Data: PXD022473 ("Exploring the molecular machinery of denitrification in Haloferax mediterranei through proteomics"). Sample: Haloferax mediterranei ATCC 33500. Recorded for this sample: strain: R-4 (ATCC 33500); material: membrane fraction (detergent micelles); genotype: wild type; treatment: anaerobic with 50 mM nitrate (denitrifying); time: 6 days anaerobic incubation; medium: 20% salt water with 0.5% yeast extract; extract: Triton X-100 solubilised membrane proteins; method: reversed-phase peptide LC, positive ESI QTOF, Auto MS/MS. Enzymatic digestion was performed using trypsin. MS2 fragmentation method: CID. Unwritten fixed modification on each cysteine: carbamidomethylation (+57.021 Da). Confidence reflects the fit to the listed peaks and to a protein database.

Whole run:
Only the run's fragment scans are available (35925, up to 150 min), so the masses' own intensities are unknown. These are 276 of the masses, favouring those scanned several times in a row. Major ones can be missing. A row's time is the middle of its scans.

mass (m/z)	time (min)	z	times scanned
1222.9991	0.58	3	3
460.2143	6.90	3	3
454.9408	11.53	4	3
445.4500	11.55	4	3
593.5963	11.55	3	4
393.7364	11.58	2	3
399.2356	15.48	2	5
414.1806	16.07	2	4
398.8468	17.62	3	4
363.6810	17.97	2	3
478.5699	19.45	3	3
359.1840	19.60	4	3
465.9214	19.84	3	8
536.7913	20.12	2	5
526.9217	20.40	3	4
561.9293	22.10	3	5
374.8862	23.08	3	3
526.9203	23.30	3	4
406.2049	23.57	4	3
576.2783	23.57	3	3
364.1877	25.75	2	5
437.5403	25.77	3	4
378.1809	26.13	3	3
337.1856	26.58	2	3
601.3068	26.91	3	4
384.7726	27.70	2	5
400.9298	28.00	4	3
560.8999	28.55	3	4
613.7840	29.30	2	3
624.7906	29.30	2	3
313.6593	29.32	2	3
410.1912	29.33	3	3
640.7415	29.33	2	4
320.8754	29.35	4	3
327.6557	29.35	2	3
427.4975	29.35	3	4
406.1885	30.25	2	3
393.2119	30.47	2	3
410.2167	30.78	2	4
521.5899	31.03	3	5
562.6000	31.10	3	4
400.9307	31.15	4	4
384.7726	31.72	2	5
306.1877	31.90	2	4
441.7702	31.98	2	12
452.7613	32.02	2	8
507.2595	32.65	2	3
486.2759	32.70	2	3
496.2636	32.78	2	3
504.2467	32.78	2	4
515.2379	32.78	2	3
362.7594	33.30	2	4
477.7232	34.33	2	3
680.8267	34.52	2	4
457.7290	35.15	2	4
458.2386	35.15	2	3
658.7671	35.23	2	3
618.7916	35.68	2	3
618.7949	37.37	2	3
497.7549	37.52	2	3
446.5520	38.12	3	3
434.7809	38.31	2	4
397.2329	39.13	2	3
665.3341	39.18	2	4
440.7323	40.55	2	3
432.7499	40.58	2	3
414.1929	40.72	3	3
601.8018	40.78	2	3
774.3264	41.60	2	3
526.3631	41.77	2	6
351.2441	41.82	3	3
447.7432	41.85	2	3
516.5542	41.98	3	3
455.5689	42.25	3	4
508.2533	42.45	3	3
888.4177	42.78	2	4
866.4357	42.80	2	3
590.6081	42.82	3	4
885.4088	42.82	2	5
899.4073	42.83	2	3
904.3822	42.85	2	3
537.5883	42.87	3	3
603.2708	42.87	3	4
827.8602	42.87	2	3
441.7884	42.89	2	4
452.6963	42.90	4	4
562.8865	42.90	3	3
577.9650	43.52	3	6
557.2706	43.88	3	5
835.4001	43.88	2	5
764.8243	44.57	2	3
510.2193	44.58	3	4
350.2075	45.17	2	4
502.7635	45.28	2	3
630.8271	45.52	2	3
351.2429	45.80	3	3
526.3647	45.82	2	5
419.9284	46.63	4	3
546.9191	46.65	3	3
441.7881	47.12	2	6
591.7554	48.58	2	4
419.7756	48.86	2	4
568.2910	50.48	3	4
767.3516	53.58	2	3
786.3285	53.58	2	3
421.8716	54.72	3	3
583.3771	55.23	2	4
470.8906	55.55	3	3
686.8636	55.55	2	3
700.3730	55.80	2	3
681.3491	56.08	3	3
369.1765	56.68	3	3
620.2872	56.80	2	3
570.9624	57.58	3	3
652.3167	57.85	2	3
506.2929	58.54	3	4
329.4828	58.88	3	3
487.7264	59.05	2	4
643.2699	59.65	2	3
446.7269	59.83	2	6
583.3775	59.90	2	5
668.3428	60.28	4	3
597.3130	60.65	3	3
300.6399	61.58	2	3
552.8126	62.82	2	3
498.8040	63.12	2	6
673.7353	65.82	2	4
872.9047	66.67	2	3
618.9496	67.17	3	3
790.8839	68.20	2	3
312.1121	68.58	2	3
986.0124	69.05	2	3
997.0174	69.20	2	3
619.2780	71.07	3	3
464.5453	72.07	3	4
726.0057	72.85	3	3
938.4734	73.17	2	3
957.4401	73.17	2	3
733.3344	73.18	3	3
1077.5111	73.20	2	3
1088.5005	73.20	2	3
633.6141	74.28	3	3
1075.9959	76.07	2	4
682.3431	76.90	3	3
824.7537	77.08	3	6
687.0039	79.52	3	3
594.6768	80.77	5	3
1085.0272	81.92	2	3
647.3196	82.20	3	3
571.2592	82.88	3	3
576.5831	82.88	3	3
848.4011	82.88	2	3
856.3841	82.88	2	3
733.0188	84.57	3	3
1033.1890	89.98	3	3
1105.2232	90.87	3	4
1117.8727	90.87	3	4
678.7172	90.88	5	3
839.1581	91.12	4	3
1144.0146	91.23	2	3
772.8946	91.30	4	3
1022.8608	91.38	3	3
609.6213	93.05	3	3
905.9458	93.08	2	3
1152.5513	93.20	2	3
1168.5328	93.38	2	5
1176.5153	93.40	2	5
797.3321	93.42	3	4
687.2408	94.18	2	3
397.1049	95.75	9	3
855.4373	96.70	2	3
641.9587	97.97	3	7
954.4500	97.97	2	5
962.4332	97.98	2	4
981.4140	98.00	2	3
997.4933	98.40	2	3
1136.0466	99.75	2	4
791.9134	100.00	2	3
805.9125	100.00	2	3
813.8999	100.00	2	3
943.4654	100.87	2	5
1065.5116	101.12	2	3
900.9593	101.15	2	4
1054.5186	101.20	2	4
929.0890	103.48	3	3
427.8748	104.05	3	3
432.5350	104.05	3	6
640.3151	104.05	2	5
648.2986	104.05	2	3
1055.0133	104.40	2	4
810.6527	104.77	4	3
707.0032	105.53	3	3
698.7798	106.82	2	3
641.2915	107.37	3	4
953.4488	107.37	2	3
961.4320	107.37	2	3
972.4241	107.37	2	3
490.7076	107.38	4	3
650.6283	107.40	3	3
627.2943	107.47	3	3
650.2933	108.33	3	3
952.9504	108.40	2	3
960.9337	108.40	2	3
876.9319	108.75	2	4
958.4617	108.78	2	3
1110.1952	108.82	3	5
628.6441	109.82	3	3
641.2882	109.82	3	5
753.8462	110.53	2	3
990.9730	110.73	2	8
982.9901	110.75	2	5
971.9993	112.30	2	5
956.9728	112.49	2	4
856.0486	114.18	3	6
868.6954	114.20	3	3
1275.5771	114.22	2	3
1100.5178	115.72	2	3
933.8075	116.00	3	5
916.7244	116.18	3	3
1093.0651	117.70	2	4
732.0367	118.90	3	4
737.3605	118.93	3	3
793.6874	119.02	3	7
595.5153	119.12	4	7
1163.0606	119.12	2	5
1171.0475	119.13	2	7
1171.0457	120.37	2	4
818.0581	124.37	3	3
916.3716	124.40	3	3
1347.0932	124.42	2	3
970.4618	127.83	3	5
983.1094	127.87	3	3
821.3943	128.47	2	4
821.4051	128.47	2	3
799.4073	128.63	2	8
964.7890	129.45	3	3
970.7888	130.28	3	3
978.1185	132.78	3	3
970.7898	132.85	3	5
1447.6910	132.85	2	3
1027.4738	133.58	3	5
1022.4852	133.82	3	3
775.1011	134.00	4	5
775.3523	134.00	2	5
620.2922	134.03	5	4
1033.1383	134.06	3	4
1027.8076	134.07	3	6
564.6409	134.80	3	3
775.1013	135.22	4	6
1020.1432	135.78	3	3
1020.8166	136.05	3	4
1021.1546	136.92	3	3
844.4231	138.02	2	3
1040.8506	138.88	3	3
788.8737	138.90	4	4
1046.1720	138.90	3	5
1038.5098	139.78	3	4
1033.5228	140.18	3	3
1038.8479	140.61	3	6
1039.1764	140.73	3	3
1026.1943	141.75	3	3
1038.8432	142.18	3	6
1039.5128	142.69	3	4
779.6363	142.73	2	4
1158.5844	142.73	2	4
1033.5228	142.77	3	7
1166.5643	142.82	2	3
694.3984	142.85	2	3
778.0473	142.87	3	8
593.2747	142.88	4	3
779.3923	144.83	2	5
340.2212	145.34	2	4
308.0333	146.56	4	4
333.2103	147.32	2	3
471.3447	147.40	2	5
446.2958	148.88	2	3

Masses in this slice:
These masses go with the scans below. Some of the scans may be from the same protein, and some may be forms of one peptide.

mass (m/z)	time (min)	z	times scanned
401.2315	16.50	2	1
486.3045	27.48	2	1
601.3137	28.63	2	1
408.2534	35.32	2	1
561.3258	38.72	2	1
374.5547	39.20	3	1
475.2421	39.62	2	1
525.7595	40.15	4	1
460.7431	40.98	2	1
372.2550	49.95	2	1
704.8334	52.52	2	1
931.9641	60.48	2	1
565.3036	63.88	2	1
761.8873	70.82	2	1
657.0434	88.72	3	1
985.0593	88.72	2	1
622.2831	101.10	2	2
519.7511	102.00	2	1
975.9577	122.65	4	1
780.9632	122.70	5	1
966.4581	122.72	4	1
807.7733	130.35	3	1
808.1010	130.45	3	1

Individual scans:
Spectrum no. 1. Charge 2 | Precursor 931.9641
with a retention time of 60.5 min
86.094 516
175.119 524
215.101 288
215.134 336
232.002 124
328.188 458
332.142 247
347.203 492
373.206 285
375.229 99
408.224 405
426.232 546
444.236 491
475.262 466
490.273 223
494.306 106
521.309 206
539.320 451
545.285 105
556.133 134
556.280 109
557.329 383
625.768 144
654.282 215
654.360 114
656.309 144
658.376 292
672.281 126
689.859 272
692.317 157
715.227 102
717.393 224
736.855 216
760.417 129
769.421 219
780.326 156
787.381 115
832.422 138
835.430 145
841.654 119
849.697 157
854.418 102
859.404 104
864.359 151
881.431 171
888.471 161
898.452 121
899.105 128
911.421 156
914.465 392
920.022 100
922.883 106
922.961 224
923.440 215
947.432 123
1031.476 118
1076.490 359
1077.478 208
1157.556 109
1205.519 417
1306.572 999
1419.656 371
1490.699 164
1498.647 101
First choice: GTLTAITEEDDELQATR (90%)
Annotation:
86.094 516 "imm(L/I)"
175.119 524 "y1+"
215.101 288 "?"
215.134 336 "?"
232.002 124 "?"
328.188 458 "?"
332.142 247 "?"
347.203 492 "y3+"
373.206 285 "b4+"
375.229 99 "?"
408.224 405 "?"
426.232 546 "b5-H2O+"
444.236 491 "?"
475.262 466 "y4+"
490.273 223 "?"
494.306 106 "?"
521.309 206 "?"
539.320 451 "b6-H2O+"
545.285 105 "?"
556.133 134 "?"
556.280 109 "?"
557.329 383 "b6+"
625.768 144 "?"
654.282 215 "?"
654.360 114 "?"
656.309 144 "?"
658.376 292 "b7+"
672.281 126 "?"
689.859 272 "?"
692.317 157 "?"
715.227 102 "?"
717.393 224 "y6+"
736.855 216 "y13-H2O++"
760.417 129 "?"
769.421 219 "b8-H2O+"
780.326 156 "?"
787.381 115 "y14-H2O++"
832.422 138 "y7+"
835.430 145 "?"
841.654 119 "?"
849.697 157 "?"
854.418 102 "?"
859.404 104 "?"
864.359 151 "?"
881.431 171 "?"
888.471 161 "?"
898.452 121 "b9-H2O+"
899.105 128 "?"
911.421 156 "?"
914.465 392 "?"
920.022 100 "?"
922.883 106 "?"
922.961 224 "precursor-H2O++"
923.440 215 "precursor-NH3++"
947.432 123 "y8+"
1031.476 118 "b10+"
1076.490 359 "y9+"
1077.478 208 "?"
1157.556 109 "?"
1205.519 417 "y10+"
1306.572 999 "y11+"
1419.656 371 "y12+"
1490.699 164 "y13+"
1498.647 101 "?"

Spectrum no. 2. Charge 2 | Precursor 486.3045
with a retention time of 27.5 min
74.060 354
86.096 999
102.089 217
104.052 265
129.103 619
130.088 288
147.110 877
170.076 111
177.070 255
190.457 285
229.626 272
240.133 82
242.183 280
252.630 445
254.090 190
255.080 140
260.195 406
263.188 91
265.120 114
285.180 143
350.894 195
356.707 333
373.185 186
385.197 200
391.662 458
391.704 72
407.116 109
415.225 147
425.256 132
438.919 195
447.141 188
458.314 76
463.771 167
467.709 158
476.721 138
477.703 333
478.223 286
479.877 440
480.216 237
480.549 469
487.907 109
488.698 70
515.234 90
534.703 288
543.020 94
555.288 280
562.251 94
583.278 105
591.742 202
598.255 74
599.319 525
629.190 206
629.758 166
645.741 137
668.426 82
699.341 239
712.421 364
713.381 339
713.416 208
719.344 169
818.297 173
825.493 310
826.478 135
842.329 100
First choice: RNNTLIIK (25%)
Annotation:
74.060 354 "imm(T)"
86.096 999 "imm(L/I)"
102.089 217 "?"
104.052 265 "?"
129.103 619 "y1-H2O+"
130.088 288 "y1-NH3+"
147.110 877 "?"
170.076 111 "?"
177.070 255 "?"
190.457 285 "?"
229.626 272 "?"
240.133 82 "?"
242.183 280 "?"
252.630 445 "?"
254.090 190 "?"
255.080 140 "?"
260.195 406 "y2+"
263.188 91 "?"
265.120 114 "?"
285.180 143 "?"
350.894 195 "?"
356.707 333 "b6++"
373.185 186 "?"
385.197 200 "b3+"
391.662 458 "?"
391.704 72 "?"
407.116 109 "?"
415.225 147 "?"
425.256 132 "?"
438.919 195 "?"
447.141 188 "?"
458.314 76 "?"
463.771 167 "?"
467.709 158 "?"
476.721 138 "?"
477.703 333 "?"
478.223 286 "?"
479.877 440 "?"
480.216 237 "?"
480.549 469 "?"
487.907 109 "?"
488.698 70 "?"
515.234 90 "?"
534.703 288 "?"
543.020 94 "?"
555.288 280 "?"
562.251 94 "?"
583.278 105 "?"
591.742 202 "?"
598.255 74 "?"
599.319 525 "b5+"
629.190 206 "?"
629.758 166 "?"
645.741 137 "?"
668.426 82 "?"
699.341 239 "?"
712.421 364 "b6+"
713.381 339 "?"
713.416 208 "?"
719.344 169 "?"
818.297 173 "?"
825.493 310 "b7+"
826.478 135 "?"
842.329 100 "?"

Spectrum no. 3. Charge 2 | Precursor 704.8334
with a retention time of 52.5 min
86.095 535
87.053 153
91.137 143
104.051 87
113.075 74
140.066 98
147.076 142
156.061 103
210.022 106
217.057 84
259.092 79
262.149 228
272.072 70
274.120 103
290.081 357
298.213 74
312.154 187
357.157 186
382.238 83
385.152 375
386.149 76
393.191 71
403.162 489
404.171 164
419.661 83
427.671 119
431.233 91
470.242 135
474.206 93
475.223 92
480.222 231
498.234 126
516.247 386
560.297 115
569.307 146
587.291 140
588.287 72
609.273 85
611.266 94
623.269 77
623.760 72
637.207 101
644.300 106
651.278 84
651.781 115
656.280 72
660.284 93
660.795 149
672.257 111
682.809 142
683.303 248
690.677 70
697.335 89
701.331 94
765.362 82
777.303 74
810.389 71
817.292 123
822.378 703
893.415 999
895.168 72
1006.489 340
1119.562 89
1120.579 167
First choice: ECIIAGGVESMSR (99%)
Annotation:
86.095 535 "imm(L/I)"
87.053 153 "?"
91.137 143 "?"
104.051 87 "imm(M)"
113.075 74 "?"
140.066 98 "?"
147.076 142 "?"
156.061 103 "?"
210.022 106 "?"
217.057 84 "?"
259.092 79 "?"
262.149 228 "y2+"
272.072 70 "b2-H2O+"
274.120 103 "internal CI"
290.081 357 "b2+"
298.213 74 "internal IIA"
312.154 187 "?"
357.157 186 "?"
382.238 83 "?"
385.152 375 "b3-H2O+"
386.149 76 "?"
393.191 71 "y3+"
403.162 489 "b3+"
404.171 164 "?"
419.661 83 "?"
427.671 119 "?"
431.233 91 "?"
470.242 135 "?"
474.206 93 "?"
475.223 92 "?"
480.222 231 "y4+"
498.234 126 "b4-H2O+"
516.247 386 "b4+"
560.297 115 "y11++"
569.307 146 "?"
587.291 140 "b5+"
588.287 72 "?"
609.273 85 "y5+"
611.266 94 "?"
623.269 77 "?"
623.760 72 "?"
637.207 101 "?"
644.300 106 "b6+"
651.278 84 "?"
651.781 115 "?"
656.280 72 "?"
660.284 93 "?"
660.795 149 "?"
672.257 111 "?"
682.809 142 "?"
683.303 248 "?"
690.677 70 "?"
697.335 89 "?"
701.331 94 "b7+"
765.362 82 "y7+"
777.303 74 "?"
810.389 71 "?"
817.292 123 "?"
822.378 703 "y8+"
893.415 999 "y9+"
895.168 72 "?"
1006.489 340 "y10+"
1119.562 89 "y11+"
1120.579 167 "?"

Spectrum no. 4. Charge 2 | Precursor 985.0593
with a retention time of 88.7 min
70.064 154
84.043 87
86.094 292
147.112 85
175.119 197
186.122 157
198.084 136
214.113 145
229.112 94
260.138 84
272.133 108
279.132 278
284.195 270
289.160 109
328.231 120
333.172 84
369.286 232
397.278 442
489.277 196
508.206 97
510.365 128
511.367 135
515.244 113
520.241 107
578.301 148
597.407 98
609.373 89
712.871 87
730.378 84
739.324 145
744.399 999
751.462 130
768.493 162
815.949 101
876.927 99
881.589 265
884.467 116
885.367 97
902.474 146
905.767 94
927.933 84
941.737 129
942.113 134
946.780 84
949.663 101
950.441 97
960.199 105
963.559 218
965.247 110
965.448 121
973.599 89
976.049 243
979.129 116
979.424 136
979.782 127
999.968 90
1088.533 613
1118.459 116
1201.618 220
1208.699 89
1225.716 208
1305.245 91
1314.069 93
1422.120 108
First choice: VIALLSK[Carbamyl]LGEGTPGTSINR (85%)
Annotation:
70.064 154 "imm(P)"
84.043 87 "imm(E-H2O)"
86.094 292 "imm(L/I)"
147.112 85 "?"
175.119 197 "y1+"
186.122 157 "?"
198.084 136 "?"
214.113 145 "?"
229.112 94 "?"
260.138 84 "?"
272.133 108 "y2-NH3+"
279.132 278 "?"
284.195 270 "b3+"
289.160 109 "y2+"
328.231 120 "?"
333.172 84 "?"
369.286 232 "a4+"
397.278 442 "b4+"
489.277 196 "y4+"
508.206 97 "?"
510.365 128 "b5+"
511.367 135 "?"
515.244 113 "?"
520.241 107 "?"
578.301 148 "?"
597.407 98 "?"
609.373 89 "?"
712.871 87 "?"
730.378 84 "y14++"
739.324 145 "?"
744.399 999 "y7+"
751.462 130 "?"
768.493 162 "b7+"
815.949 101 "?"
876.927 99 "?"
881.589 265 "b8+"
884.467 116 "y9-H2O+"
885.367 97 "?"
902.474 146 "y9+"
905.767 94 "?"
927.933 84 "?"
941.737 129 "?"
942.113 134 "?"
946.780 84 "?"
949.663 101 "?"
950.441 97 "?"
960.199 105 "?"
963.559 218 "?"
965.247 110 "?"
965.448 121 "?"
973.599 89 "?"
976.049 243 "precursor-H2O++"
979.129 116 "?"
979.424 136 "?"
979.782 127 "?"
999.968 90 "?"
1088.533 613 "y11+"
1118.459 116 "?"
1201.618 220 "y12+"
1208.699 89 "b12-NH3+"
1225.716 208 "b12+"
1305.245 91 "?"
1314.069 93 "?"
1422.120 108 "?"

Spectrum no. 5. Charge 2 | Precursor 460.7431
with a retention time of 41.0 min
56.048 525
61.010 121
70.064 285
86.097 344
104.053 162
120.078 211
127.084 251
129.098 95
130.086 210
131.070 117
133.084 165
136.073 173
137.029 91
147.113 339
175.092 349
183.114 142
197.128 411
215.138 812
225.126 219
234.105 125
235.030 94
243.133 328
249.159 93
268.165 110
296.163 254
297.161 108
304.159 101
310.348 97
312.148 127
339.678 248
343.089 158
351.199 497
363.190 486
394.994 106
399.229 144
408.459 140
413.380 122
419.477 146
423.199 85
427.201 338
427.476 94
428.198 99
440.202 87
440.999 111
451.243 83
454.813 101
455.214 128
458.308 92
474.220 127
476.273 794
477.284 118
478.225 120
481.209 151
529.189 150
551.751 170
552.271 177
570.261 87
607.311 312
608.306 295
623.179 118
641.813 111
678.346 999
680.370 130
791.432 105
First choice: EIAMLSEK (99%)
Annotation:
56.048 525 "?"
61.010 121 "?"
70.064 285 "?"
86.097 344 "imm(L/I)"
104.053 162 "imm(M)"
120.078 211 "?"
127.084 251 "?"
129.098 95 "?"
130.086 210 "y1-NH3+"
131.070 117 "?"
133.084 165 "?"
136.073 173 "?"
137.029 91 "?"
147.113 339 "y1+"
175.092 349 "?"
183.114 142 "?"
197.128 411 "?"
215.138 812 "a2+"
225.126 219 "b2-H2O+"
234.105 125 "?"
235.030 94 "?"
243.133 328 "b2+"
249.159 93 "?"
268.165 110 "?"
296.163 254 "b3-H2O+"
297.161 108 "?"
304.159 101 "y5++"
310.348 97 "?"
312.148 127 "?"
339.678 248 "y6++"
343.089 158 "?"
351.199 497 "?"
363.190 486 "y3+"
394.994 106 "?"
399.229 144 "?"
408.459 140 "?"
413.380 122 "?"
419.477 146 "?"
423.199 85 "?"
427.201 338 "b4-H2O+"
427.476 94 "?"
428.198 99 "?"
440.202 87 "?"
440.999 111 "?"
451.243 83 "?"
454.813 101 "?"
455.214 128 "?"
458.308 92 "?"
474.220 127 "?"
476.273 794 "y4+"
477.284 118 "?"
478.225 120 "?"
481.209 151 "?"
529.189 150 "?"
551.751 170 "?"
552.271 177 "?"
570.261 87 "?"
607.311 312 "y5+"
608.306 295 "?"
623.179 118 "?"
641.813 111 "?"
678.346 999 "y6+"
680.370 130 "?"
791.432 105 "y7+"

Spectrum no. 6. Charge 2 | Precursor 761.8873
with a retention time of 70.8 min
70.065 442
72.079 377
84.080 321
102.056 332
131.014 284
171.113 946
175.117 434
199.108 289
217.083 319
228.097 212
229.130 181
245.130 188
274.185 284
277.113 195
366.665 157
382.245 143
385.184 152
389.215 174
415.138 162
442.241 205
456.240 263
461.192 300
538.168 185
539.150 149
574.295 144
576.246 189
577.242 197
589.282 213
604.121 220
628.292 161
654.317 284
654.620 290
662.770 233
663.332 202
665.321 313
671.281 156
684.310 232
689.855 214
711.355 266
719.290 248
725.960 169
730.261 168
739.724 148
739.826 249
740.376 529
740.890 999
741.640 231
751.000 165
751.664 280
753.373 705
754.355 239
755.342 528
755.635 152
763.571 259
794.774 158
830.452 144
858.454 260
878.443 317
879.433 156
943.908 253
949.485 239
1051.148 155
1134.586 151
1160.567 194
First choice: [Carbamyl]-TPFGKAGGVFEDVR (50%); else TPFGK[Carbamyl]AGGVFEDVR (35%)
The fragments leave the site open.
Annotation (first sequence):
70.065 442 "imm(P)"
72.079 377 "imm(V)"
84.080 321 "imm(K-NH3)"
102.056 332 "imm(E)"
131.014 284 "?"
171.113 946 "?"
175.117 434 "y1+"
199.108 289 "?"
217.083 319 "?"
228.097 212 "?"
229.130 181 "?"
245.130 188 "?"
274.185 284 "y2+"
277.113 195 "?"
366.665 157 "?"
382.245 143 "?"
385.184 152 "?"
389.215 174 "y3+"
415.138 162 "?"
442.241 205 "?"
456.240 263 "?"
461.192 300 "?"
538.168 185 "?"
539.150 149 "?"
574.295 144 "b5+"
576.246 189 "?"
577.242 197 "?"
589.282 213 "?"
604.121 220 "?"
628.292 161 "?"
654.317 284 "?"
654.620 290 "?"
662.770 233 "?"
663.332 202 "?"
665.321 313 "y5+"
671.281 156 "?"
684.310 232 "?"
689.855 214 "y13++"
711.355 266 "?"
719.290 248 "?"
725.960 169 "?"
730.261 168 "?"
739.724 148 "?"
739.826 249 "?"
740.376 529 "?"
740.890 999 "?"
741.640 231 "?"
751.000 165 "?"
751.664 280 "?"
753.373 705 "precursor-NH3++"
754.355 239 "?"
755.342 528 "?"
755.635 152 "?"
763.571 259 "?"
794.774 158 "?"
830.452 144 "a9+"
858.454 260 "b9+"
878.443 317 "y8+"
879.433 156 "?"
943.908 253 "?"
949.485 239 "y9+"
1051.148 155 "?"
1134.586 151 "y11+"
1160.567 194 "?"

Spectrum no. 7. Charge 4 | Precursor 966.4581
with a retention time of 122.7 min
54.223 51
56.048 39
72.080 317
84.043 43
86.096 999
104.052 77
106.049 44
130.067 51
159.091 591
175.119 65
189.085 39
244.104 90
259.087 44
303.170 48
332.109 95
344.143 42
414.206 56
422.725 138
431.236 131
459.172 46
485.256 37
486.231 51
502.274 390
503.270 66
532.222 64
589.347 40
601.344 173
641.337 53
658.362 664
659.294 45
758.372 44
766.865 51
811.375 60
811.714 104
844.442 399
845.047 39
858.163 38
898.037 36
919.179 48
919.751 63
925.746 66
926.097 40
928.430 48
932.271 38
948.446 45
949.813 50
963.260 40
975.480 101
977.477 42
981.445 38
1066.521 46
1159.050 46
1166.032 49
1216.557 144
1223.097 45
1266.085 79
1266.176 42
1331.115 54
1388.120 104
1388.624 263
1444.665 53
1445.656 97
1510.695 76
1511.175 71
First choice: SEDLSVALIDHILDEHDVEADDVEDLMWGVAQQR (90%)
Annotation:
54.223 51 "?"
56.048 39 "?"
72.080 317 "imm(V)"
84.043 43 "?"
86.096 999 "imm(L/I)"
104.052 77 "imm(M)"
106.049 44 "?"
130.067 51 "?"
159.091 591 "imm(W)"
175.119 65 "y1+"
189.085 39 "a2+"
244.104 90 "?"
259.087 44 "?"
303.170 48 "?"
332.109 95 "b3+"
344.143 42 "internal DVE"
414.206 56 "y3-NH3+"
422.725 138 "y7++"
431.236 131 "y3+"
459.172 46 "internal DDVE"
485.256 37 "?"
486.231 51 "?"
502.274 390 "y4+"
503.270 66 "?"
532.222 64 "b5+"
589.347 40 "?"
601.344 173 "y5+"
641.337 53 "y6-NH3+"
658.362 664 "y6+"
659.294 45 "?"
758.372 44 "?"
766.865 51 "?"
811.375 60 "b22+++"
811.714 104 "b22+++ isotope"
844.442 399 "y7+"
845.047 39 "?"
858.163 38 "?"
898.037 36 "?"
919.179 48 "?"
919.751 63 "?"
925.746 66 "b25+++"
926.097 40 "?"
928.430 48 "?"
932.271 38 "?"
948.446 45 "?"
949.813 50 "?"
963.260 40 "?"
975.480 101 "y8+"
977.477 42 "?"
981.445 38 "?"
1066.521 46 "?"
1159.050 46 "b21++"
1166.032 49 "?"
1216.557 144 "b22++"
1223.097 45 "?"
1266.085 79 "b23++"
1266.176 42 "?"
1331.115 54 "?"
1388.120 104 "b25++"
1388.624 263 "b25++ isotope"
1444.665 53 "b26++"
1445.656 97 "?"
1510.695 76 "?"
1511.175 71 "?"

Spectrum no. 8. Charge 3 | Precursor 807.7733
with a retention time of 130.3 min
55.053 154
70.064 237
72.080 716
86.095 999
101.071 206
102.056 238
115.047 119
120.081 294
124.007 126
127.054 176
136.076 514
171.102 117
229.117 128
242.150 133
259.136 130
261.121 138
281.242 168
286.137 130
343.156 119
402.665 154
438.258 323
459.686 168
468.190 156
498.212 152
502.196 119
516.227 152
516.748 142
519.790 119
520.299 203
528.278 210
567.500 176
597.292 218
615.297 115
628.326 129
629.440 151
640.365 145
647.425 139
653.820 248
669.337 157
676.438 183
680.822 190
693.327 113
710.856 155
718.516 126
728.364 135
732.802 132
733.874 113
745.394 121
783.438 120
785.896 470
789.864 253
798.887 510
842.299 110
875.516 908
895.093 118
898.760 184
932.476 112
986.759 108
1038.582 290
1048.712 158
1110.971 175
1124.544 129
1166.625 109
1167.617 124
First choice: GDLETVLQNTALQYPMFLVLR (90%)
Annotation:
55.053 154 "?"
70.064 237 "imm(P)"
72.080 716 "imm(V)"
86.095 999 "imm(L/I)"
101.071 206 "imm(Q)"
102.056 238 "imm(E)"
115.047 119 "?"
120.081 294 "imm(F)"
124.007 126 "?"
127.054 176 "?"
136.076 514 "imm(Y)"
171.102 117 "?"
229.117 128 "internal DL"
242.150 133 "internal LQ"
259.136 130 "?"
261.121 138 "internal YP"
281.242 168 "?"
286.137 130 "b3+"
343.156 119 "?"
402.665 154 "?"
438.258 323 "y7++"
459.686 168 "?"
468.190 156 "?"
498.212 152 "b5-H2O+"
502.196 119 "?"
516.227 152 "b5+"
516.748 142 "?"
519.790 119 "y8++"
520.299 203 "?"
528.278 210 "?"
567.500 176 "?"
597.292 218 "b6-H2O+"
615.297 115 "b6+"
628.326 129 "?"
629.440 151 "?"
640.365 145 "y10++"
647.425 139 "y5+"
653.820 248 "?"
669.337 157 "?"
676.438 183 "?"
680.822 190 "?"
693.327 113 "?"
710.856 155 "?"
718.516 126 "?"
728.364 135 "?"
732.802 132 "?"
733.874 113 "?"
745.394 121 "?"
783.438 120 "y13++"
785.896 470 "?"
789.864 253 "?"
798.887 510 "?"
842.299 110 "?"
875.516 908 "y7+"
895.093 118 "?"
898.760 184 "?"
932.476 112 "?"
986.759 108 "?"
1038.582 290 "y8+"
1048.712 158 "?"
1110.971 175 "?"
1124.544 129 "b11-H2O+"
1166.625 109 "y9+"
1167.617 124 "?"

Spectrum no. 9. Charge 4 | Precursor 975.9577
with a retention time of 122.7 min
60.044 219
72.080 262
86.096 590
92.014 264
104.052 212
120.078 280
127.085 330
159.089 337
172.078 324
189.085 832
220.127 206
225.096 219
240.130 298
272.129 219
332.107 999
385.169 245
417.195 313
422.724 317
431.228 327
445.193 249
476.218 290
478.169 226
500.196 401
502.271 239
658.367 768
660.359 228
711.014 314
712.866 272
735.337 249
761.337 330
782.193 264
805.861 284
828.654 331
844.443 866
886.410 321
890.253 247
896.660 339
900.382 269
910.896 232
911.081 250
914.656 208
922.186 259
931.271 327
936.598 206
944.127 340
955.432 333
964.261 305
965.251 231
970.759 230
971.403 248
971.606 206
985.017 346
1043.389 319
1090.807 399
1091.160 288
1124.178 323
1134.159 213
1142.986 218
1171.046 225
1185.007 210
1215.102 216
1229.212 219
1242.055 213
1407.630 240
First choice: SEDLSVALIDHILDEHDVEADDVEDLM[Oxidation]WGVAQQR, carrying a sodium ion in place of a proton (+21.982 Da) at an undetermined site (40%)
Annotation:
60.044 219 "a1+"
72.080 262 "imm(V)"
86.096 590 "imm(L/I)"
92.014 264 "?"
104.052 212 "imm(M)"
120.078 280 "?"
127.085 330 "?"
159.089 337 "imm(W)"
172.078 324 "?"
189.085 832 "a2+"
220.127 206 "?"
225.096 219 "?"
240.130 298 "?"
272.129 219 "?"
332.107 999 "b3+"
385.169 245 "?"
417.195 313 "a4+"
422.724 317 "y7++"
431.228 327 "y3+"
445.193 249 "b4+"
476.218 290 "?"
478.169 226 "?"
500.196 401 "?"
502.271 239 "y4+"
658.367 768 "y6+"
660.359 228 "?"
711.014 314 "b19+++"
712.866 272 "?"
735.337 249 "y12++"
761.337 330 "?"
782.193 264 "?"
805.861 284 "?"
828.654 331 "?"
844.443 866 "y7+"
886.410 321 "?"
890.253 247 "?"
896.660 339 "?"
900.382 269 "?"
910.896 232 "?"
911.081 250 "?"
914.656 208 "?"
922.186 259 "?"
931.271 327 "?"
936.598 206 "?"
944.127 340 "?"
955.432 333 "?"
964.261 305 "?"
965.251 231 "?"
970.759 230 "b26+++"
971.403 248 "?"
971.606 206 "?"
985.017 346 "?"
1043.389 319 "?"
1090.807 399 "?"
1091.160 288 "?"
1124.178 323 "?"
1134.159 213 "?"
1142.986 218 "?"
1171.046 225 "?"
1185.007 210 "?"
1215.102 216 "?"
1229.212 219 "?"
1242.055 213 "?"
1407.630 240 "?"

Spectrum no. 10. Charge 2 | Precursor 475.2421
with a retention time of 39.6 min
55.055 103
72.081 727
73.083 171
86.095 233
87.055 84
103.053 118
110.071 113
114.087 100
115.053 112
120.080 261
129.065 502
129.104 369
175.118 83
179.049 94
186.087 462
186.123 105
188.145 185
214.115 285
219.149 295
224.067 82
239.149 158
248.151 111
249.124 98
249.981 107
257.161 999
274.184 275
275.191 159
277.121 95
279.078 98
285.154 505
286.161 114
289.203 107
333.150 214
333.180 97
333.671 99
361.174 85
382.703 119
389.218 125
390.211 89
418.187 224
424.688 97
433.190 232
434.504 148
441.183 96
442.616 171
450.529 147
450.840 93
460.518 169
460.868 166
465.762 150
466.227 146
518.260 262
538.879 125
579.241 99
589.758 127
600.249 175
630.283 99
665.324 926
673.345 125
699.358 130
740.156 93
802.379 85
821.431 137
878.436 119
First choice: AGGVFEDVR (99%)
Annotation:
55.055 103 "?"
72.081 727 "imm(V)"
73.083 171 "?"
86.095 233 "?"
87.055 84 "?"
103.053 118 "?"
110.071 113 "?"
114.087 100 "?"
115.053 112 "?"
120.080 261 "imm(F)"
129.065 502 "b2+"
129.104 369 "?"
175.118 83 "y1+"
179.049 94 "?"
186.087 462 "b3+"
186.123 105 "?"
188.145 185 "?"
214.115 285 "?"
219.149 295 "?"
224.067 82 "?"
239.149 158 "?"
248.151 111 "?"
249.124 98 "?"
249.981 107 "?"
257.161 999 "y2-NH3+"
274.184 275 "y2+"
275.191 159 "?"
277.121 95 "?"
279.078 98 "?"
285.154 505 "b4+"
286.161 114 "?"
289.203 107 "?"
333.150 214 "?"
333.180 97 "?"
333.671 99 "?"
361.174 85 "?"
382.703 119 "y6++"
389.218 125 "y3+"
390.211 89 "?"
418.187 224 "?"
424.688 97 "?"
433.190 232 "?"
434.504 148 "?"
441.183 96 "?"
442.616 171 "?"
450.529 147 "?"
450.840 93 "?"
460.518 169 "?"
460.868 166 "?"
465.762 150 "?"
466.227 146 "precursor-H2O++"
518.260 262 "y4+"
538.879 125 "?"
579.241 99 "?"
589.758 127 "?"
600.249 175 "?"
630.283 99 "?"
665.324 926 "y5+"
673.345 125 "?"
699.358 130 "?"
740.156 93 "?"
802.379 85 "?"
821.431 137 "y7+"
878.436 119 "y8+"

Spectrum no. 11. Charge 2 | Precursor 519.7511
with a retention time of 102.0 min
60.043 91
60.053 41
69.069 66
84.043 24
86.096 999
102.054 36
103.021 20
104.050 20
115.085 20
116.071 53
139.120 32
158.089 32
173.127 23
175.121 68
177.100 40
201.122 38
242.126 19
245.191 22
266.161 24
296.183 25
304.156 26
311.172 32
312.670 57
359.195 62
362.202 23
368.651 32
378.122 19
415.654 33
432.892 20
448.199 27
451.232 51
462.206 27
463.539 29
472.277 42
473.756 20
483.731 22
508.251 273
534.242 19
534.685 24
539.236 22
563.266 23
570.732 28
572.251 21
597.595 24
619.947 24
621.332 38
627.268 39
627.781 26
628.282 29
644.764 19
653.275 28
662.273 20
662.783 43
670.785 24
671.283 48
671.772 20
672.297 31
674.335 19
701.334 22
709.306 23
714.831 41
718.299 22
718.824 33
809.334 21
First choice: not identified

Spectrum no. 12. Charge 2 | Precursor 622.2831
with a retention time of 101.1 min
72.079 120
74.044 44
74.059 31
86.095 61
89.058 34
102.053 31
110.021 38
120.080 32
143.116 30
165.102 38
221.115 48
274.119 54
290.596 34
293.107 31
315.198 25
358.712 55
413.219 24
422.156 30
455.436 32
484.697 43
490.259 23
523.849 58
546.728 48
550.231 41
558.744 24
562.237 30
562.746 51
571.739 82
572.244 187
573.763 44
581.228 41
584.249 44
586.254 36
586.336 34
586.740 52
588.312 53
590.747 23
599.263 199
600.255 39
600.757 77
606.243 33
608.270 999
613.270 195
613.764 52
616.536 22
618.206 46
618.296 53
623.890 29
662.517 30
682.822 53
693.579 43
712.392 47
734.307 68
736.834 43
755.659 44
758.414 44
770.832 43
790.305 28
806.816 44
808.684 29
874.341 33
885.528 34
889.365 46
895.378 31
First choice: unknown

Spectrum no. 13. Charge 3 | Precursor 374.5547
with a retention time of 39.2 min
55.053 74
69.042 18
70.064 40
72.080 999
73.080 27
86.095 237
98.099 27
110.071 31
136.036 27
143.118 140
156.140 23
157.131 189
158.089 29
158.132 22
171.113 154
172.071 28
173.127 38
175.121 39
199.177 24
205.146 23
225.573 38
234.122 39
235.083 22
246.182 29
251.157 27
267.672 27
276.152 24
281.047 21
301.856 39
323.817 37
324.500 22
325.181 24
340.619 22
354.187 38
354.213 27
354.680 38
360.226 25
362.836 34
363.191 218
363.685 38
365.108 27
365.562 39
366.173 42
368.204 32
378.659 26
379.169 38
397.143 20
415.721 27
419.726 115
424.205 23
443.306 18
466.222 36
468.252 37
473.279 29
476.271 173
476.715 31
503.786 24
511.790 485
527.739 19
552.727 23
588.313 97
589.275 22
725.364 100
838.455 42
First choice: VAILHDGQLR (99%)
Annotation:
55.053 74 "?"
69.042 18 "?"
70.064 40 "?"
72.080 999 "imm(V)"
73.080 27 "?"
86.095 237 "imm(L/I)"
98.099 27 "?"
110.071 31 "imm(H)"
136.036 27 "?"
143.118 140 "a2+"
156.140 23 "?"
157.131 189 "?"
158.089 29 "y1-NH3+"
158.132 22 "?"
171.113 154 "b2+"
172.071 28 "?"
173.127 38 "?"
175.121 39 "y1+"
199.177 24 "?"
205.146 23 "?"
225.573 38 "?"
234.122 39 "?"
235.083 22 "?"
246.182 29 "?"
251.157 27 "?"
267.672 27 "b5++"
276.152 24 "?"
281.047 21 "?"
301.856 39 "?"
323.817 37 "?"
324.500 22 "?"
325.181 24 "b6++"
340.619 22 "?"
354.187 38 "y6-H2O++"
354.213 27 "?"
354.680 38 "y6-NH3++"
360.226 25 "?"
362.836 34 "?"
363.191 218 "y6++"
363.685 38 "?"
365.108 27 "?"
365.562 39 "?"
366.173 42 "?"
368.204 32 "?"
378.659 26 "?"
379.169 38 "?"
397.143 20 "?"
415.721 27 "?"
419.726 115 "y7++"
424.205 23 "?"
443.306 18 "?"
466.222 36 "?"
468.252 37 "?"
473.279 29 "y4+"
476.271 173 "y8++"
476.715 31 "?"
503.786 24 "?"
511.790 485 "y9++"
527.739 19 "?"
552.727 23 "?"
588.313 97 "y5+"
589.275 22 "?"
725.364 100 "y6+"
838.455 42 "y7+"

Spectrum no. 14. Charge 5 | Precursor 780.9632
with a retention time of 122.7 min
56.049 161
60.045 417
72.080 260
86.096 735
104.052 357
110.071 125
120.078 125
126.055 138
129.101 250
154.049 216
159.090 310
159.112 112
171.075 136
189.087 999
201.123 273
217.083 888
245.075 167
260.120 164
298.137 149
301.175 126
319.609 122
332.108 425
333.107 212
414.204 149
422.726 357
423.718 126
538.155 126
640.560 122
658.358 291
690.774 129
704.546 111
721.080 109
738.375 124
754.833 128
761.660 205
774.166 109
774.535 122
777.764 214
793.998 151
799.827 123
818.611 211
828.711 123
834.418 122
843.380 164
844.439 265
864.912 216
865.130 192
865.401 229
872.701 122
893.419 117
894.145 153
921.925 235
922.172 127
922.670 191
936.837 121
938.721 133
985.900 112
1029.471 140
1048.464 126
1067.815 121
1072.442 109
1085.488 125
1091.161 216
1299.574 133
First choice: none found

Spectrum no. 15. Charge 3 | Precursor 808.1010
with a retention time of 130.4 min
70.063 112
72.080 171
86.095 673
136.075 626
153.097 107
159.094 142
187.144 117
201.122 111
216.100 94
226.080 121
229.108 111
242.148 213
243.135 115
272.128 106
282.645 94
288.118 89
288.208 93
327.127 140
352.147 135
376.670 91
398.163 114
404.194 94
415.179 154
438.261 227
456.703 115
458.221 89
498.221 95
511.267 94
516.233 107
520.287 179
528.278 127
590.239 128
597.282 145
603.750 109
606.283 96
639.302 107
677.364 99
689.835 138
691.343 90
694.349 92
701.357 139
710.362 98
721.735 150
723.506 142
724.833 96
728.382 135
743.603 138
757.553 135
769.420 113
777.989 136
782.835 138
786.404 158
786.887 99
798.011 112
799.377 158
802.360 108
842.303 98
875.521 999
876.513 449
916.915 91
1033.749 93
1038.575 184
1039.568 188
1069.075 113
First choice: GDLETVLQNTALQYPMFLVLR picked at isotope +1 (65%); else GDLETVLQN[Deamidated]TALQYPMFLVLR (5%)
Annotation (first sequence):
70.063 112 "imm(P)"
72.080 171 "imm(V)"
86.095 673 "imm(L/I)"
136.075 626 "imm(Y)"
153.097 107 "?"
159.094 142 "?"
187.144 117 "?"
201.122 111 "?"
216.100 94 "?"
226.080 121 "?"
229.108 111 "?"
242.148 213 "?"
243.135 115 "?"
272.128 106 "?"
282.645 94 "?"
288.118 89 "?"
288.208 93 "y2+"
327.127 140 "?"
352.147 135 "?"
376.670 91 "?"
398.163 114 "?"
404.194 94 "?"
415.179 154 "b4+"
438.261 227 "y7++"
456.703 115 "?"
458.221 89 "?"
498.221 95 "b5-H2O+"
511.267 94 "?"
516.233 107 "b5+"
520.287 179 "?"
528.278 127 "?"
590.239 128 "?"
597.282 145 "b6-H2O+"
603.750 109 "?"
606.283 96 "?"
639.302 107 "?"
677.364 99 "?"
689.835 138 "?"
691.343 90 "?"
694.349 92 "?"
701.357 139 "?"
710.362 98 "b7-H2O+"
721.735 150 "?"
723.506 142 "?"
724.833 96 "?"
728.382 135 "b7+"
743.603 138 "?"
757.553 135 "?"
769.420 113 "?"
777.989 136 "?"
782.835 138 "?"
786.404 158 "?"
786.887 99 "?"
798.011 112 "?"
799.377 158 "?"
802.360 108 "?"
842.303 98 "?"
875.521 999 "y7+"
876.513 449 "?"
916.915 91 "?"
1033.749 93 "?"
1038.575 184 "y8+"
1039.568 188 "?"
1069.075 113 "?"

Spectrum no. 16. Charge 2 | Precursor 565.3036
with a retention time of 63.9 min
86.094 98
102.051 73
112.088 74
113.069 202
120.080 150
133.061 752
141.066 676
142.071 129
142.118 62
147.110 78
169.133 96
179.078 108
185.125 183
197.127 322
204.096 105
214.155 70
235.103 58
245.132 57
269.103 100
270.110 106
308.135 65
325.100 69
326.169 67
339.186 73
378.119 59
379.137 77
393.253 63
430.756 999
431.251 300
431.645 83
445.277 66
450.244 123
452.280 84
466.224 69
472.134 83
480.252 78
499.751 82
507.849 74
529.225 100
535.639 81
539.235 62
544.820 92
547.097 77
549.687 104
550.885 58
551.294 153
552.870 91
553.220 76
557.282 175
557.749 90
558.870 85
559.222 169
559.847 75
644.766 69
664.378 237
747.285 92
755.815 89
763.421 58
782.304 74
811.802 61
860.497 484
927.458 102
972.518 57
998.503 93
First choice: [Carbamyl]-PEPVIAAAYR (85%)
Annotation:
86.094 98 "imm(L/I)"
102.051 73 "?"
112.088 74 "imm(R-NH3)"
113.069 202 "a1+"
120.080 150 "?"
133.061 752 "?"
141.066 676 "b1+"
142.071 129 "b1+ isotope"
142.118 62 "?"
147.110 78 "?"
169.133 96 "?"
179.078 108 "?"
185.125 183 "?"
197.127 322 "?"
204.096 105 "?"
214.155 70 "?"
235.103 58 "?"
245.132 57 "?"
269.103 100 "?"
270.110 106 "b2+"
308.135 65 "?"
325.100 69 "?"
326.169 67 "internal EPV"
339.186 73 "?"
378.119 59 "?"
379.137 77 "?"
393.253 63 "?"
430.756 999 "y8++"
431.251 300 "?"
431.645 83 "?"
445.277 66 "?"
450.244 123 "?"
452.280 84 "?"
466.224 69 "b4+"
472.134 83 "?"
480.252 78 "y4+"
499.751 82 "?"
507.849 74 "?"
529.225 100 "?"
535.639 81 "?"
539.235 62 "?"
544.820 92 "?"
547.097 77 "?"
549.687 104 "?"
550.885 58 "?"
551.294 153 "y5+"
552.870 91 "?"
553.220 76 "?"
557.282 175 "?"
557.749 90 "?"
558.870 85 "?"
559.222 169 "?"
559.847 75 "?"
644.766 69 "?"
664.378 237 "y6+"
747.285 92 "?"
755.815 89 "?"
763.421 58 "?"
782.304 74 "?"
811.802 61 "?"
860.497 484 "y8+"
927.458 102 "?"
972.518 57 "y9-NH3+"
998.503 93 "?"

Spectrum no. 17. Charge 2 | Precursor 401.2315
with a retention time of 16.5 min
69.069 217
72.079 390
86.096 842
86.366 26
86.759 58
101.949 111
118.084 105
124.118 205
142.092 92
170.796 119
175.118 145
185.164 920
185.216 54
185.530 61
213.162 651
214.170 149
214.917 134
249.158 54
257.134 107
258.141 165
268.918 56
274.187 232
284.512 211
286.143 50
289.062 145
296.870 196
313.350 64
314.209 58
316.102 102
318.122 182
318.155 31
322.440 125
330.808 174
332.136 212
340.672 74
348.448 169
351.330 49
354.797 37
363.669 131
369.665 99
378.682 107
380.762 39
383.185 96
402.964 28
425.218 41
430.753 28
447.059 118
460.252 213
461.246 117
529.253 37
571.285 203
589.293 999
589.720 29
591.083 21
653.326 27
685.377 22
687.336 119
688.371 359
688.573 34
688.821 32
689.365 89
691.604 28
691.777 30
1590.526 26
First choice: IVEGEVR (75%)
Annotation:
69.069 217 "?"
72.079 390 "imm(V)"
86.096 842 "imm(L/I)"
86.366 26 "?"
86.759 58 "?"
101.949 111 "?"
118.084 105 "?"
124.118 205 "?"
142.092 92 "?"
170.796 119 "?"
175.118 145 "y1+"
185.164 920 "a2+"
185.216 54 "?"
185.530 61 "?"
213.162 651 "b2+"
214.170 149 "?"
214.917 134 "?"
249.158 54 "?"
257.134 107 "?"
258.141 165 "?"
268.918 56 "?"
274.187 232 "y2+"
284.512 211 "?"
286.143 50 "y5-H2O++"
289.062 145 "?"
296.870 196 "?"
313.350 64 "?"
314.209 58 "a3+"
316.102 102 "?"
318.122 182 "?"
318.155 31 "?"
322.440 125 "?"
330.808 174 "?"
332.136 212 "?"
340.672 74 "?"
348.448 169 "?"
351.330 49 "?"
354.797 37 "?"
363.669 131 "?"
369.665 99 "?"
378.682 107 "?"
380.762 39 "?"
383.185 96 "?"
402.964 28 "?"
425.218 41 "?"
430.753 28 "?"
447.059 118 "?"
460.252 213 "y4+"
461.246 117 "?"
529.253 37 "?"
571.285 203 "y5-H2O+"
589.293 999 "y5+"
589.720 29 "?"
591.083 21 "?"
653.326 27 "?"
685.377 22 "?"
687.336 119 "?"
688.371 359 "y6+"
688.573 34 "?"
688.821 32 "?"
689.365 89 "?"
691.604 28 "?"
691.777 30 "?"
1590.526 26 "?"

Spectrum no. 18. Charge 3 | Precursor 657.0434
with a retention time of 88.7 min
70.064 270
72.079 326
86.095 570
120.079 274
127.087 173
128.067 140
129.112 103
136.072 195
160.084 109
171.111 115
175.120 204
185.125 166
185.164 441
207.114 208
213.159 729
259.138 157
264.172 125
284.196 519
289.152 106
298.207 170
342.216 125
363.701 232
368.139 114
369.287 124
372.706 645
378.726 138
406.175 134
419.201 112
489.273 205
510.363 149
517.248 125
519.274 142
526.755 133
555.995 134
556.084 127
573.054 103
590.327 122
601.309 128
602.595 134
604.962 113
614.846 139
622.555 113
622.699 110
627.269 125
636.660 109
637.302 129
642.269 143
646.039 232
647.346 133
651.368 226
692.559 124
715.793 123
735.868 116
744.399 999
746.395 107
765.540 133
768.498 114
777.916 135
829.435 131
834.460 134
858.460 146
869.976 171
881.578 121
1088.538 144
Same neutral mass as scan 4, in a different charge state and at about the same time. The peaks in common include scan 4's b3+, b5+, b7+, b8+, y1+, y4+, y7+ and y11+.
First choice: VIALLSK[Carbamyl]LGEGTPGTSINR (90%)
Annotation:
70.064 270 "imm(P)"
72.079 326 "imm(V)"
86.095 570 "imm(L/I)"
120.079 274 "?"
127.087 173 "?"
128.067 140 "?"
129.112 103 "imm(R)"
136.072 195 "?"
160.084 109 "?"
171.111 115 "internal LG"
175.120 204 "y1+"
185.125 166 "?"
185.164 441 "a2+"
207.114 208 "?"
213.159 729 "b2+"
259.138 157 "internal SK[Carbamyl]"
264.172 125 "?"
284.196 519 "b3+"
289.152 106 "?"
298.207 170 "?"
342.216 125 "internal K[Carbamyl]LG"
363.701 232 "y7-H2O++"
368.139 114 "?"
369.287 124 "?"
372.706 645 "y7++"
378.726 138 "?"
406.175 134 "?"
419.201 112 "?"
489.273 205 "y4+"
510.363 149 "b5+"
517.248 125 "?"
519.274 142 "?"
526.755 133 "?"
555.995 134 "?"
556.084 127 "?"
573.054 103 "?"
590.327 122 "y5+"
601.309 128 "y12++"
602.595 134 "?"
604.962 113 "?"
614.846 139 "?"
622.555 113 "?"
622.699 110 "?"
627.269 125 "?"
636.660 109 "?"
637.302 129 "?"
642.269 143 "?"
646.039 232 "?"
647.346 133 "y6+"
651.368 226 "precursor-NH3+++"
692.559 124 "?"
715.793 123 "?"
735.868 116 "?"
744.399 999 "y7+"
746.395 107 "?"
765.540 133 "?"
768.498 114 "b7+"
777.916 135 "y15-H2O++"
829.435 131 "?"
834.460 134 "y16-H2O++"
858.460 146 "?"
869.976 171 "y17-H2O++"
881.578 121 "b8+"
1088.538 144 "y11+"

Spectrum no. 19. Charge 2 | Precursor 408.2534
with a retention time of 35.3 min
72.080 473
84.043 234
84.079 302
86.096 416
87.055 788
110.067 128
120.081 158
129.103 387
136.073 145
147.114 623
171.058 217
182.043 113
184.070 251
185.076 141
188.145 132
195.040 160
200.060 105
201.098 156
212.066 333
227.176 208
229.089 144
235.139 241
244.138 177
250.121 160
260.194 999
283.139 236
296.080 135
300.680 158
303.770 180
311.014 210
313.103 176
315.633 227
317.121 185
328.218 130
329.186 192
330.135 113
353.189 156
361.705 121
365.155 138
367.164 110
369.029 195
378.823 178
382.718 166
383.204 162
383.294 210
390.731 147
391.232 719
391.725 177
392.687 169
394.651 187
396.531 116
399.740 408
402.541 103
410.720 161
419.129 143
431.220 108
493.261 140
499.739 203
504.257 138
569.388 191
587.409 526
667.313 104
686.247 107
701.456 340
First choice: NNTLIIK (95%)
Annotation:
72.080 473 "?"
84.043 234 "?"
84.079 302 "imm(K-NH3)"
86.096 416 "imm(L/I)"
87.055 788 "a1+"
110.067 128 "?"
120.081 158 "?"
129.103 387 "y1-H2O+"
136.073 145 "?"
147.114 623 "y1+"
171.058 217 "?"
182.043 113 "?"
184.070 251 "?"
185.076 141 "?"
188.145 132 "?"
195.040 160 "?"
200.060 105 "?"
201.098 156 "a2+"
212.066 333 "b2-NH3+"
227.176 208 "?"
229.089 144 "b2+"
235.139 241 "?"
244.138 177 "?"
250.121 160 "?"
260.194 999 "y2+"
283.139 236 "?"
296.080 135 "?"
300.680 158 "?"
303.770 180 "?"
311.014 210 "?"
313.103 176 "?"
315.633 227 "?"
317.121 185 "?"
328.218 130 "internal TLI"
329.186 192 "?"
330.135 113 "b3+"
353.189 156 "?"
361.705 121 "?"
365.155 138 "?"
367.164 110 "?"
369.029 195 "?"
378.823 178 "?"
382.718 166 "?"
383.204 162 "?"
383.294 210 "?"
390.731 147 "?"
391.232 719 "?"
391.725 177 "?"
392.687 169 "?"
394.651 187 "?"
396.531 116 "?"
399.740 408 "precursor-NH3++"
402.541 103 "?"
410.720 161 "?"
419.129 143 "?"
431.220 108 "?"
493.261 140 "?"
499.739 203 "?"
504.257 138 "?"
569.388 191 "y5-H2O+"
587.409 526 "y5+"
667.313 104 "?"
686.247 107 "?"
701.456 340 "y6+"

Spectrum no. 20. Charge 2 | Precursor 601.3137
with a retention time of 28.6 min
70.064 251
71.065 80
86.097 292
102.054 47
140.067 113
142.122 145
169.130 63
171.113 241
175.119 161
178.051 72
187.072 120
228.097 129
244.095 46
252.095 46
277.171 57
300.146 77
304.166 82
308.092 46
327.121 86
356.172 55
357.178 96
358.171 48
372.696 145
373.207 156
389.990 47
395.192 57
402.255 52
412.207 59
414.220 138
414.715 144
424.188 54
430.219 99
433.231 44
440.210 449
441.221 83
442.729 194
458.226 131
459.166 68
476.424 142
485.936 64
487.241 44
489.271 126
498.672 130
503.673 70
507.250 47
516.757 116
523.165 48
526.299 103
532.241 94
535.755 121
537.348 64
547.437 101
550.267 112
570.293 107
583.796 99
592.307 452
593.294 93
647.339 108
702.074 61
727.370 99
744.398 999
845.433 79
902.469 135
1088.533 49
Against scan 4, the neutral mass is about 767.49 Da lighter. The peaks in common include scan 4's y1+, y4+, y7+, y9+ and y11+. Moved by the same mass: scan 4's b12+ to 458.226 (b5+ here).
First choice: LGEGTPGTSINR (99%)
Annotation:
70.064 251 "imm(P)"
71.065 80 "?"
86.097 292 "imm(L/I)"
102.054 47 "imm(E)"
140.067 113 "?"
142.122 145 "?"
169.130 63 "?"
171.113 241 "b2+"
175.119 161 "y1+"
178.051 72 "?"
187.072 120 "internal GE"
228.097 129 "?"
244.095 46 "internal GEG"
252.095 46 "?"
277.171 57 "?"
300.146 77 "?"
304.166 82 "?"
308.092 46 "?"
327.121 86 "?"
356.172 55 "?"
357.178 96 "b4+"
358.171 48 "?"
372.696 145 "y7++"
373.207 156 "?"
389.990 47 "?"
395.192 57 "?"
402.255 52 "?"
412.207 59 "?"
414.220 138 "y8-H2O++"
414.715 144 "y8-NH3++"
424.188 54 "?"
430.219 99 "?"
433.231 44 "?"
440.210 449 "b5-H2O+"
441.221 83 "?"
442.729 194 "y9-H2O++"
458.226 131 "b5+"
459.166 68 "?"
476.424 142 "?"
485.936 64 "?"
487.241 44 "?"
489.271 126 "y4+"
498.672 130 "?"
503.673 70 "?"
507.250 47 "y10-H2O++"
516.757 116 "?"
523.165 48 "?"
526.299 103 "?"
532.241 94 "?"
535.755 121 "y11-H2O++"
537.348 64 "?"
547.437 101 "?"
550.267 112 "?"
570.293 107 "?"
583.796 99 "?"
592.307 452 "precursor-H2O++"
593.294 93 "?"
647.339 108 "y6+"
702.074 61 "?"
727.370 99 "y7-NH3+"
744.398 999 "y7+"
845.433 79 "y8+"
902.469 135 "y9+"
1088.533 49 "y11+"

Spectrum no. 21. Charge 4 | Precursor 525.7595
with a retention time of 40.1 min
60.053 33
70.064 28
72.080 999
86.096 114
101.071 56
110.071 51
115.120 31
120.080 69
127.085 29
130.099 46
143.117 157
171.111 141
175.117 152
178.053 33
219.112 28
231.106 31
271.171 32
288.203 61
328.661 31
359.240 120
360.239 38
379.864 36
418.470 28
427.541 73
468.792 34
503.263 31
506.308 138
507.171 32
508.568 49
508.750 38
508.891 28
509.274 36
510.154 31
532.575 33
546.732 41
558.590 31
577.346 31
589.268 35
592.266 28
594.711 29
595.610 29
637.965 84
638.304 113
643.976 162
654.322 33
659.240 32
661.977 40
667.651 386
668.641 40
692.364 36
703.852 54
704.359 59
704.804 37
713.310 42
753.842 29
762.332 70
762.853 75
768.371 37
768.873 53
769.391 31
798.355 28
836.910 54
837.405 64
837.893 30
First choice: VAEQHEVSREDQDAFALR (99%)
Annotation:
60.053 33 "?"
70.064 28 "?"
72.080 999 "imm(V)"
86.096 114 "imm(L/I)"
101.071 56 "imm(Q)"
110.071 51 "imm(H)"
115.120 31 "?"
120.080 69 "imm(F)"
127.085 29 "?"
130.099 46 "?"
143.117 157 "a2+"
171.111 141 "b2+"
175.117 152 "y1+"
178.053 33 "?"
219.112 28 "internal AF"
231.106 31 "?"
271.171 32 "?"
288.203 61 "y2+"
328.661 31 "?"
359.240 120 "y3+"
360.239 38 "?"
379.864 36 "?"
418.470 28 "?"
427.541 73 "b11+++"
468.792 34 "?"
503.263 31 "?"
506.308 138 "y4+"
507.171 32 "?"
508.568 49 "b13+++"
508.750 38 "?"
508.891 28 "?"
509.274 36 "?"
510.154 31 "?"
532.575 33 "?"
546.732 41 "?"
558.590 31 "?"
577.346 31 "y5+"
589.268 35 "?"
592.266 28 "?"
594.711 29 "?"
595.610 29 "?"
637.965 84 "?"
638.304 113 "?"
643.976 162 "y16+++"
654.322 33 "y11++"
659.240 32 "?"
661.977 40 "?"
667.651 386 "y17+++"
668.641 40 "?"
692.364 36 "y6+"
703.852 54 "y12++"
704.359 59 "y12++ isotope"
704.804 37 "?"
713.310 42 "?"
753.842 29 "?"
762.332 70 "b13++"
762.853 75 "?"
768.371 37 "y13++"
768.873 53 "y13++ isotope"
769.391 31 "?"
798.355 28 "?"
836.910 54 "y14++"
837.405 64 "y14++ isotope"
837.893 30 "?"

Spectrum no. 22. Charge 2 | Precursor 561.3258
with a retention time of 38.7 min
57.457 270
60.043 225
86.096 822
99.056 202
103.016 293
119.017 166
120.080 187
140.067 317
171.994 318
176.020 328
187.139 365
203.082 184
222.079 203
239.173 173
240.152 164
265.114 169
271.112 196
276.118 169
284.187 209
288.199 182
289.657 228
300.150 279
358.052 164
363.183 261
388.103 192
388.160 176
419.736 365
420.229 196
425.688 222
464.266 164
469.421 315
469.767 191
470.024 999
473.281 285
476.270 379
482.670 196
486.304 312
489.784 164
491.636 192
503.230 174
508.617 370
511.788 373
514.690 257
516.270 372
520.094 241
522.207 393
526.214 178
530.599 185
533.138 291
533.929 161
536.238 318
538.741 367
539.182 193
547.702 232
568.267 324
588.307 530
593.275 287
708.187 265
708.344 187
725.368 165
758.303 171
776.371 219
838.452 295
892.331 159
The same neutral mass as scan 13, in a different charge state and at about the same time. Recurring here: that scan's y4+, y5+, y6+, y6++, y7+, y7++, y8++ and y9++.
First choice: VAILHDGQLR (99%)
Annotation:
57.457 270 "?"
60.043 225 "?"
86.096 822 "imm(L/I)"
99.056 202 "?"
103.016 293 "?"
119.017 166 "?"
120.080 187 "?"
140.067 317 "?"
171.994 318 "?"
176.020 328 "?"
187.139 365 "?"
203.082 184 "?"
222.079 203 "?"
239.173 173 "?"
240.152 164 "?"
265.114 169 "?"
271.112 196 "?"
276.118 169 "?"
284.187 209 "?"
288.199 182 "y2+"
289.657 228 "?"
300.150 279 "?"
358.052 164 "?"
363.183 261 "y6++"
388.103 192 "?"
388.160 176 "?"
419.736 365 "y7++"
420.229 196 "?"
425.688 222 "?"
464.266 164 "?"
469.421 315 "?"
469.767 191 "?"
470.024 999 "?"
473.281 285 "y4+"
476.270 379 "y8++"
482.670 196 "?"
486.304 312 "?"
489.784 164 "?"
491.636 192 "?"
503.230 174 "?"
508.617 370 "?"
511.788 373 "y9++"
514.690 257 "?"
516.270 372 "?"
520.094 241 "?"
522.207 393 "?"
526.214 178 "?"
530.599 185 "?"
533.138 291 "?"
533.929 161 "?"
536.238 318 "?"
538.741 367 "?"
539.182 193 "?"
547.702 232 "?"
568.267 324 "?"
588.307 530 "y5+"
593.275 287 "?"
708.187 265 "?"
708.344 187 "y6-NH3+"
725.368 165 "y6+"
758.303 171 "?"
776.371 219 "?"
838.452 295 "y7+"
892.331 159 "?"

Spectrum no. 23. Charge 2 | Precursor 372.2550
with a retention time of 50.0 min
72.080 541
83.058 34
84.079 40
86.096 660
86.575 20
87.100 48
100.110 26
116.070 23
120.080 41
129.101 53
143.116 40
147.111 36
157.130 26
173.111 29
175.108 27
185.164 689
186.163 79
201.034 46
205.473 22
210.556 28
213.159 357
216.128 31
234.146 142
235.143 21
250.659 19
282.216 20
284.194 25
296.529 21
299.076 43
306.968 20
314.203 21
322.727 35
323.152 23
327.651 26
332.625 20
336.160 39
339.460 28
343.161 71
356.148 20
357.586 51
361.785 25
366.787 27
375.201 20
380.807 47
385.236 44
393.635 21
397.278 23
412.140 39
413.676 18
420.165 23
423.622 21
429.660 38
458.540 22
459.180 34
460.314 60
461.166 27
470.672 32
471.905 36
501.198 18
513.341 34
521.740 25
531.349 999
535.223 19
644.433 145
First choice: VIALLSK (98%)
Annotation:
72.080 541 "imm(V)"
83.058 34 "?"
84.079 40 "?"
86.096 660 "imm(L/I)"
86.575 20 "?"
87.100 48 "imm(L/I) isotope"
100.110 26 "?"
116.070 23 "?"
120.080 41 "?"
129.101 53 "y1-H2O+"
143.116 40 "?"
147.111 36 "y1+"
157.130 26 "?"
173.111 29 "?"
175.108 27 "?"
185.164 689 "a2+"
186.163 79 "?"
201.034 46 "?"
205.473 22 "?"
210.556 28 "?"
213.159 357 "b2+"
216.128 31 "?"
234.146 142 "y2+"
235.143 21 "?"
250.659 19 "?"
282.216 20 "?"
284.194 25 "b3+"
296.529 21 "?"
299.076 43 "?"
306.968 20 "?"
314.203 21 "y6-NH3++"
322.727 35 "y6++"
323.152 23 "?"
327.651 26 "?"
332.625 20 "?"
336.160 39 "?"
339.460 28 "?"
343.161 71 "?"
356.148 20 "?"
357.586 51 "?"
361.785 25 "?"
366.787 27 "?"
375.201 20 "?"
380.807 47 "?"
385.236 44 "?"
393.635 21 "?"
397.278 23 "b4+"
412.140 39 "?"
413.676 18 "?"
420.165 23 "?"
423.622 21 "?"
429.660 38 "?"
458.540 22 "?"
459.180 34 "?"
460.314 60 "y4+"
461.166 27 "?"
470.672 32 "?"
471.905 36 "?"
501.198 18 "?"
513.341 34 "y5-H2O+"
521.740 25 "?"
531.349 999 "y5+"
535.223 19 "?"
644.433 145 "y6+"

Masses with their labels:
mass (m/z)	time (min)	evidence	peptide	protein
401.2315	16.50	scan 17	IVEGEVR (uncertain)	Uncharacterized protein (I3R3J3), if the peptide is right
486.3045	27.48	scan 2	RNNTLIIK (only a guess)	Uncharacterized protein (I3R3J3), if the peptide is right
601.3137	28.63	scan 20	LGEGTPGTSINR	paaJ
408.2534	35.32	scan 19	NNTLIIK	Uncharacterized protein (I3R3J3)
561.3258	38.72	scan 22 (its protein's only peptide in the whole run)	VAILHDGQLR	nosF-1 (rests on one peptide)
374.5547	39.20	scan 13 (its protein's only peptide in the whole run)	VAILHDGQLR	nosF-1 (rests on one peptide)
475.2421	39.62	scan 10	AGGVFEDVR	paaJ
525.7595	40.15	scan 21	VAEQHEVSREDQDAFALR	paaJ
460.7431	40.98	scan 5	EIAMLSEK	Uncharacterized protein (I3R3J3)
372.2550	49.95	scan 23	VIALLSK	paaJ
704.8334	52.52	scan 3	ECIIAGGVESMSR	paaJ
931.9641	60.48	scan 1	GTLTAITEEDDELQATR	Uncharacterized protein (I3R3J3)
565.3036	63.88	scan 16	[Carbamyl]-PEPVIAAAYR	paaJ
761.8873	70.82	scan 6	[Carbamyl]-TPFGKAGGVFEDVR (site uncertain)	paaJ
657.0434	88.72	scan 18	VIALLSK[Carbamyl]LGEGTPGTSINR	paaJ
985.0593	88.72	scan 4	VIALLSK[Carbamyl]LGEGTPGTSINR	paaJ
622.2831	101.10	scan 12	unknown	-
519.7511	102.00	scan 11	unknown	-
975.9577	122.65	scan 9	SEDLSVALIDHILDEHDVEADDVEDLM[Oxidation]WGVAQQR with a sodium ion in place of a proton (+21.982 Da) (unlocalised) (only a guess)	paaJ, if the peptide is right
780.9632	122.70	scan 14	unknown	-
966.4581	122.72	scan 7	SEDLSVALIDHILDEHDVEADDVEDLMWGVAQQR	paaJ
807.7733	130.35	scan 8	GDLETVLQNTALQYPMFLVLR	Uncharacterized protein (I3R3J3)
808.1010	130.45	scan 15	GDLETVLQNTALQYPMFLVLR picked at isotope +1 (uncertain)	Uncharacterized protein (I3R3J3), if the peptide is right

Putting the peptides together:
- Scans 1, 5, 8 and 19: 4 peptides of Uncharacterized protein (HFX_1087, I3R3J3). These scans cover residues 42-48 and 107-152 of its 188 residues. Scans 2, 15 and 17 may belong here too.
- Scans 3, 4, 6, 7, 10, 16, 18, 20, 21 and 23: 9 peptides of acetyl-CoA C-acyltransferase (paaJ, I3R638). These scans cover residues 2-59, 69-87, 109-121 and 154-171 of its 377 residues. Scan 9 may belong here too.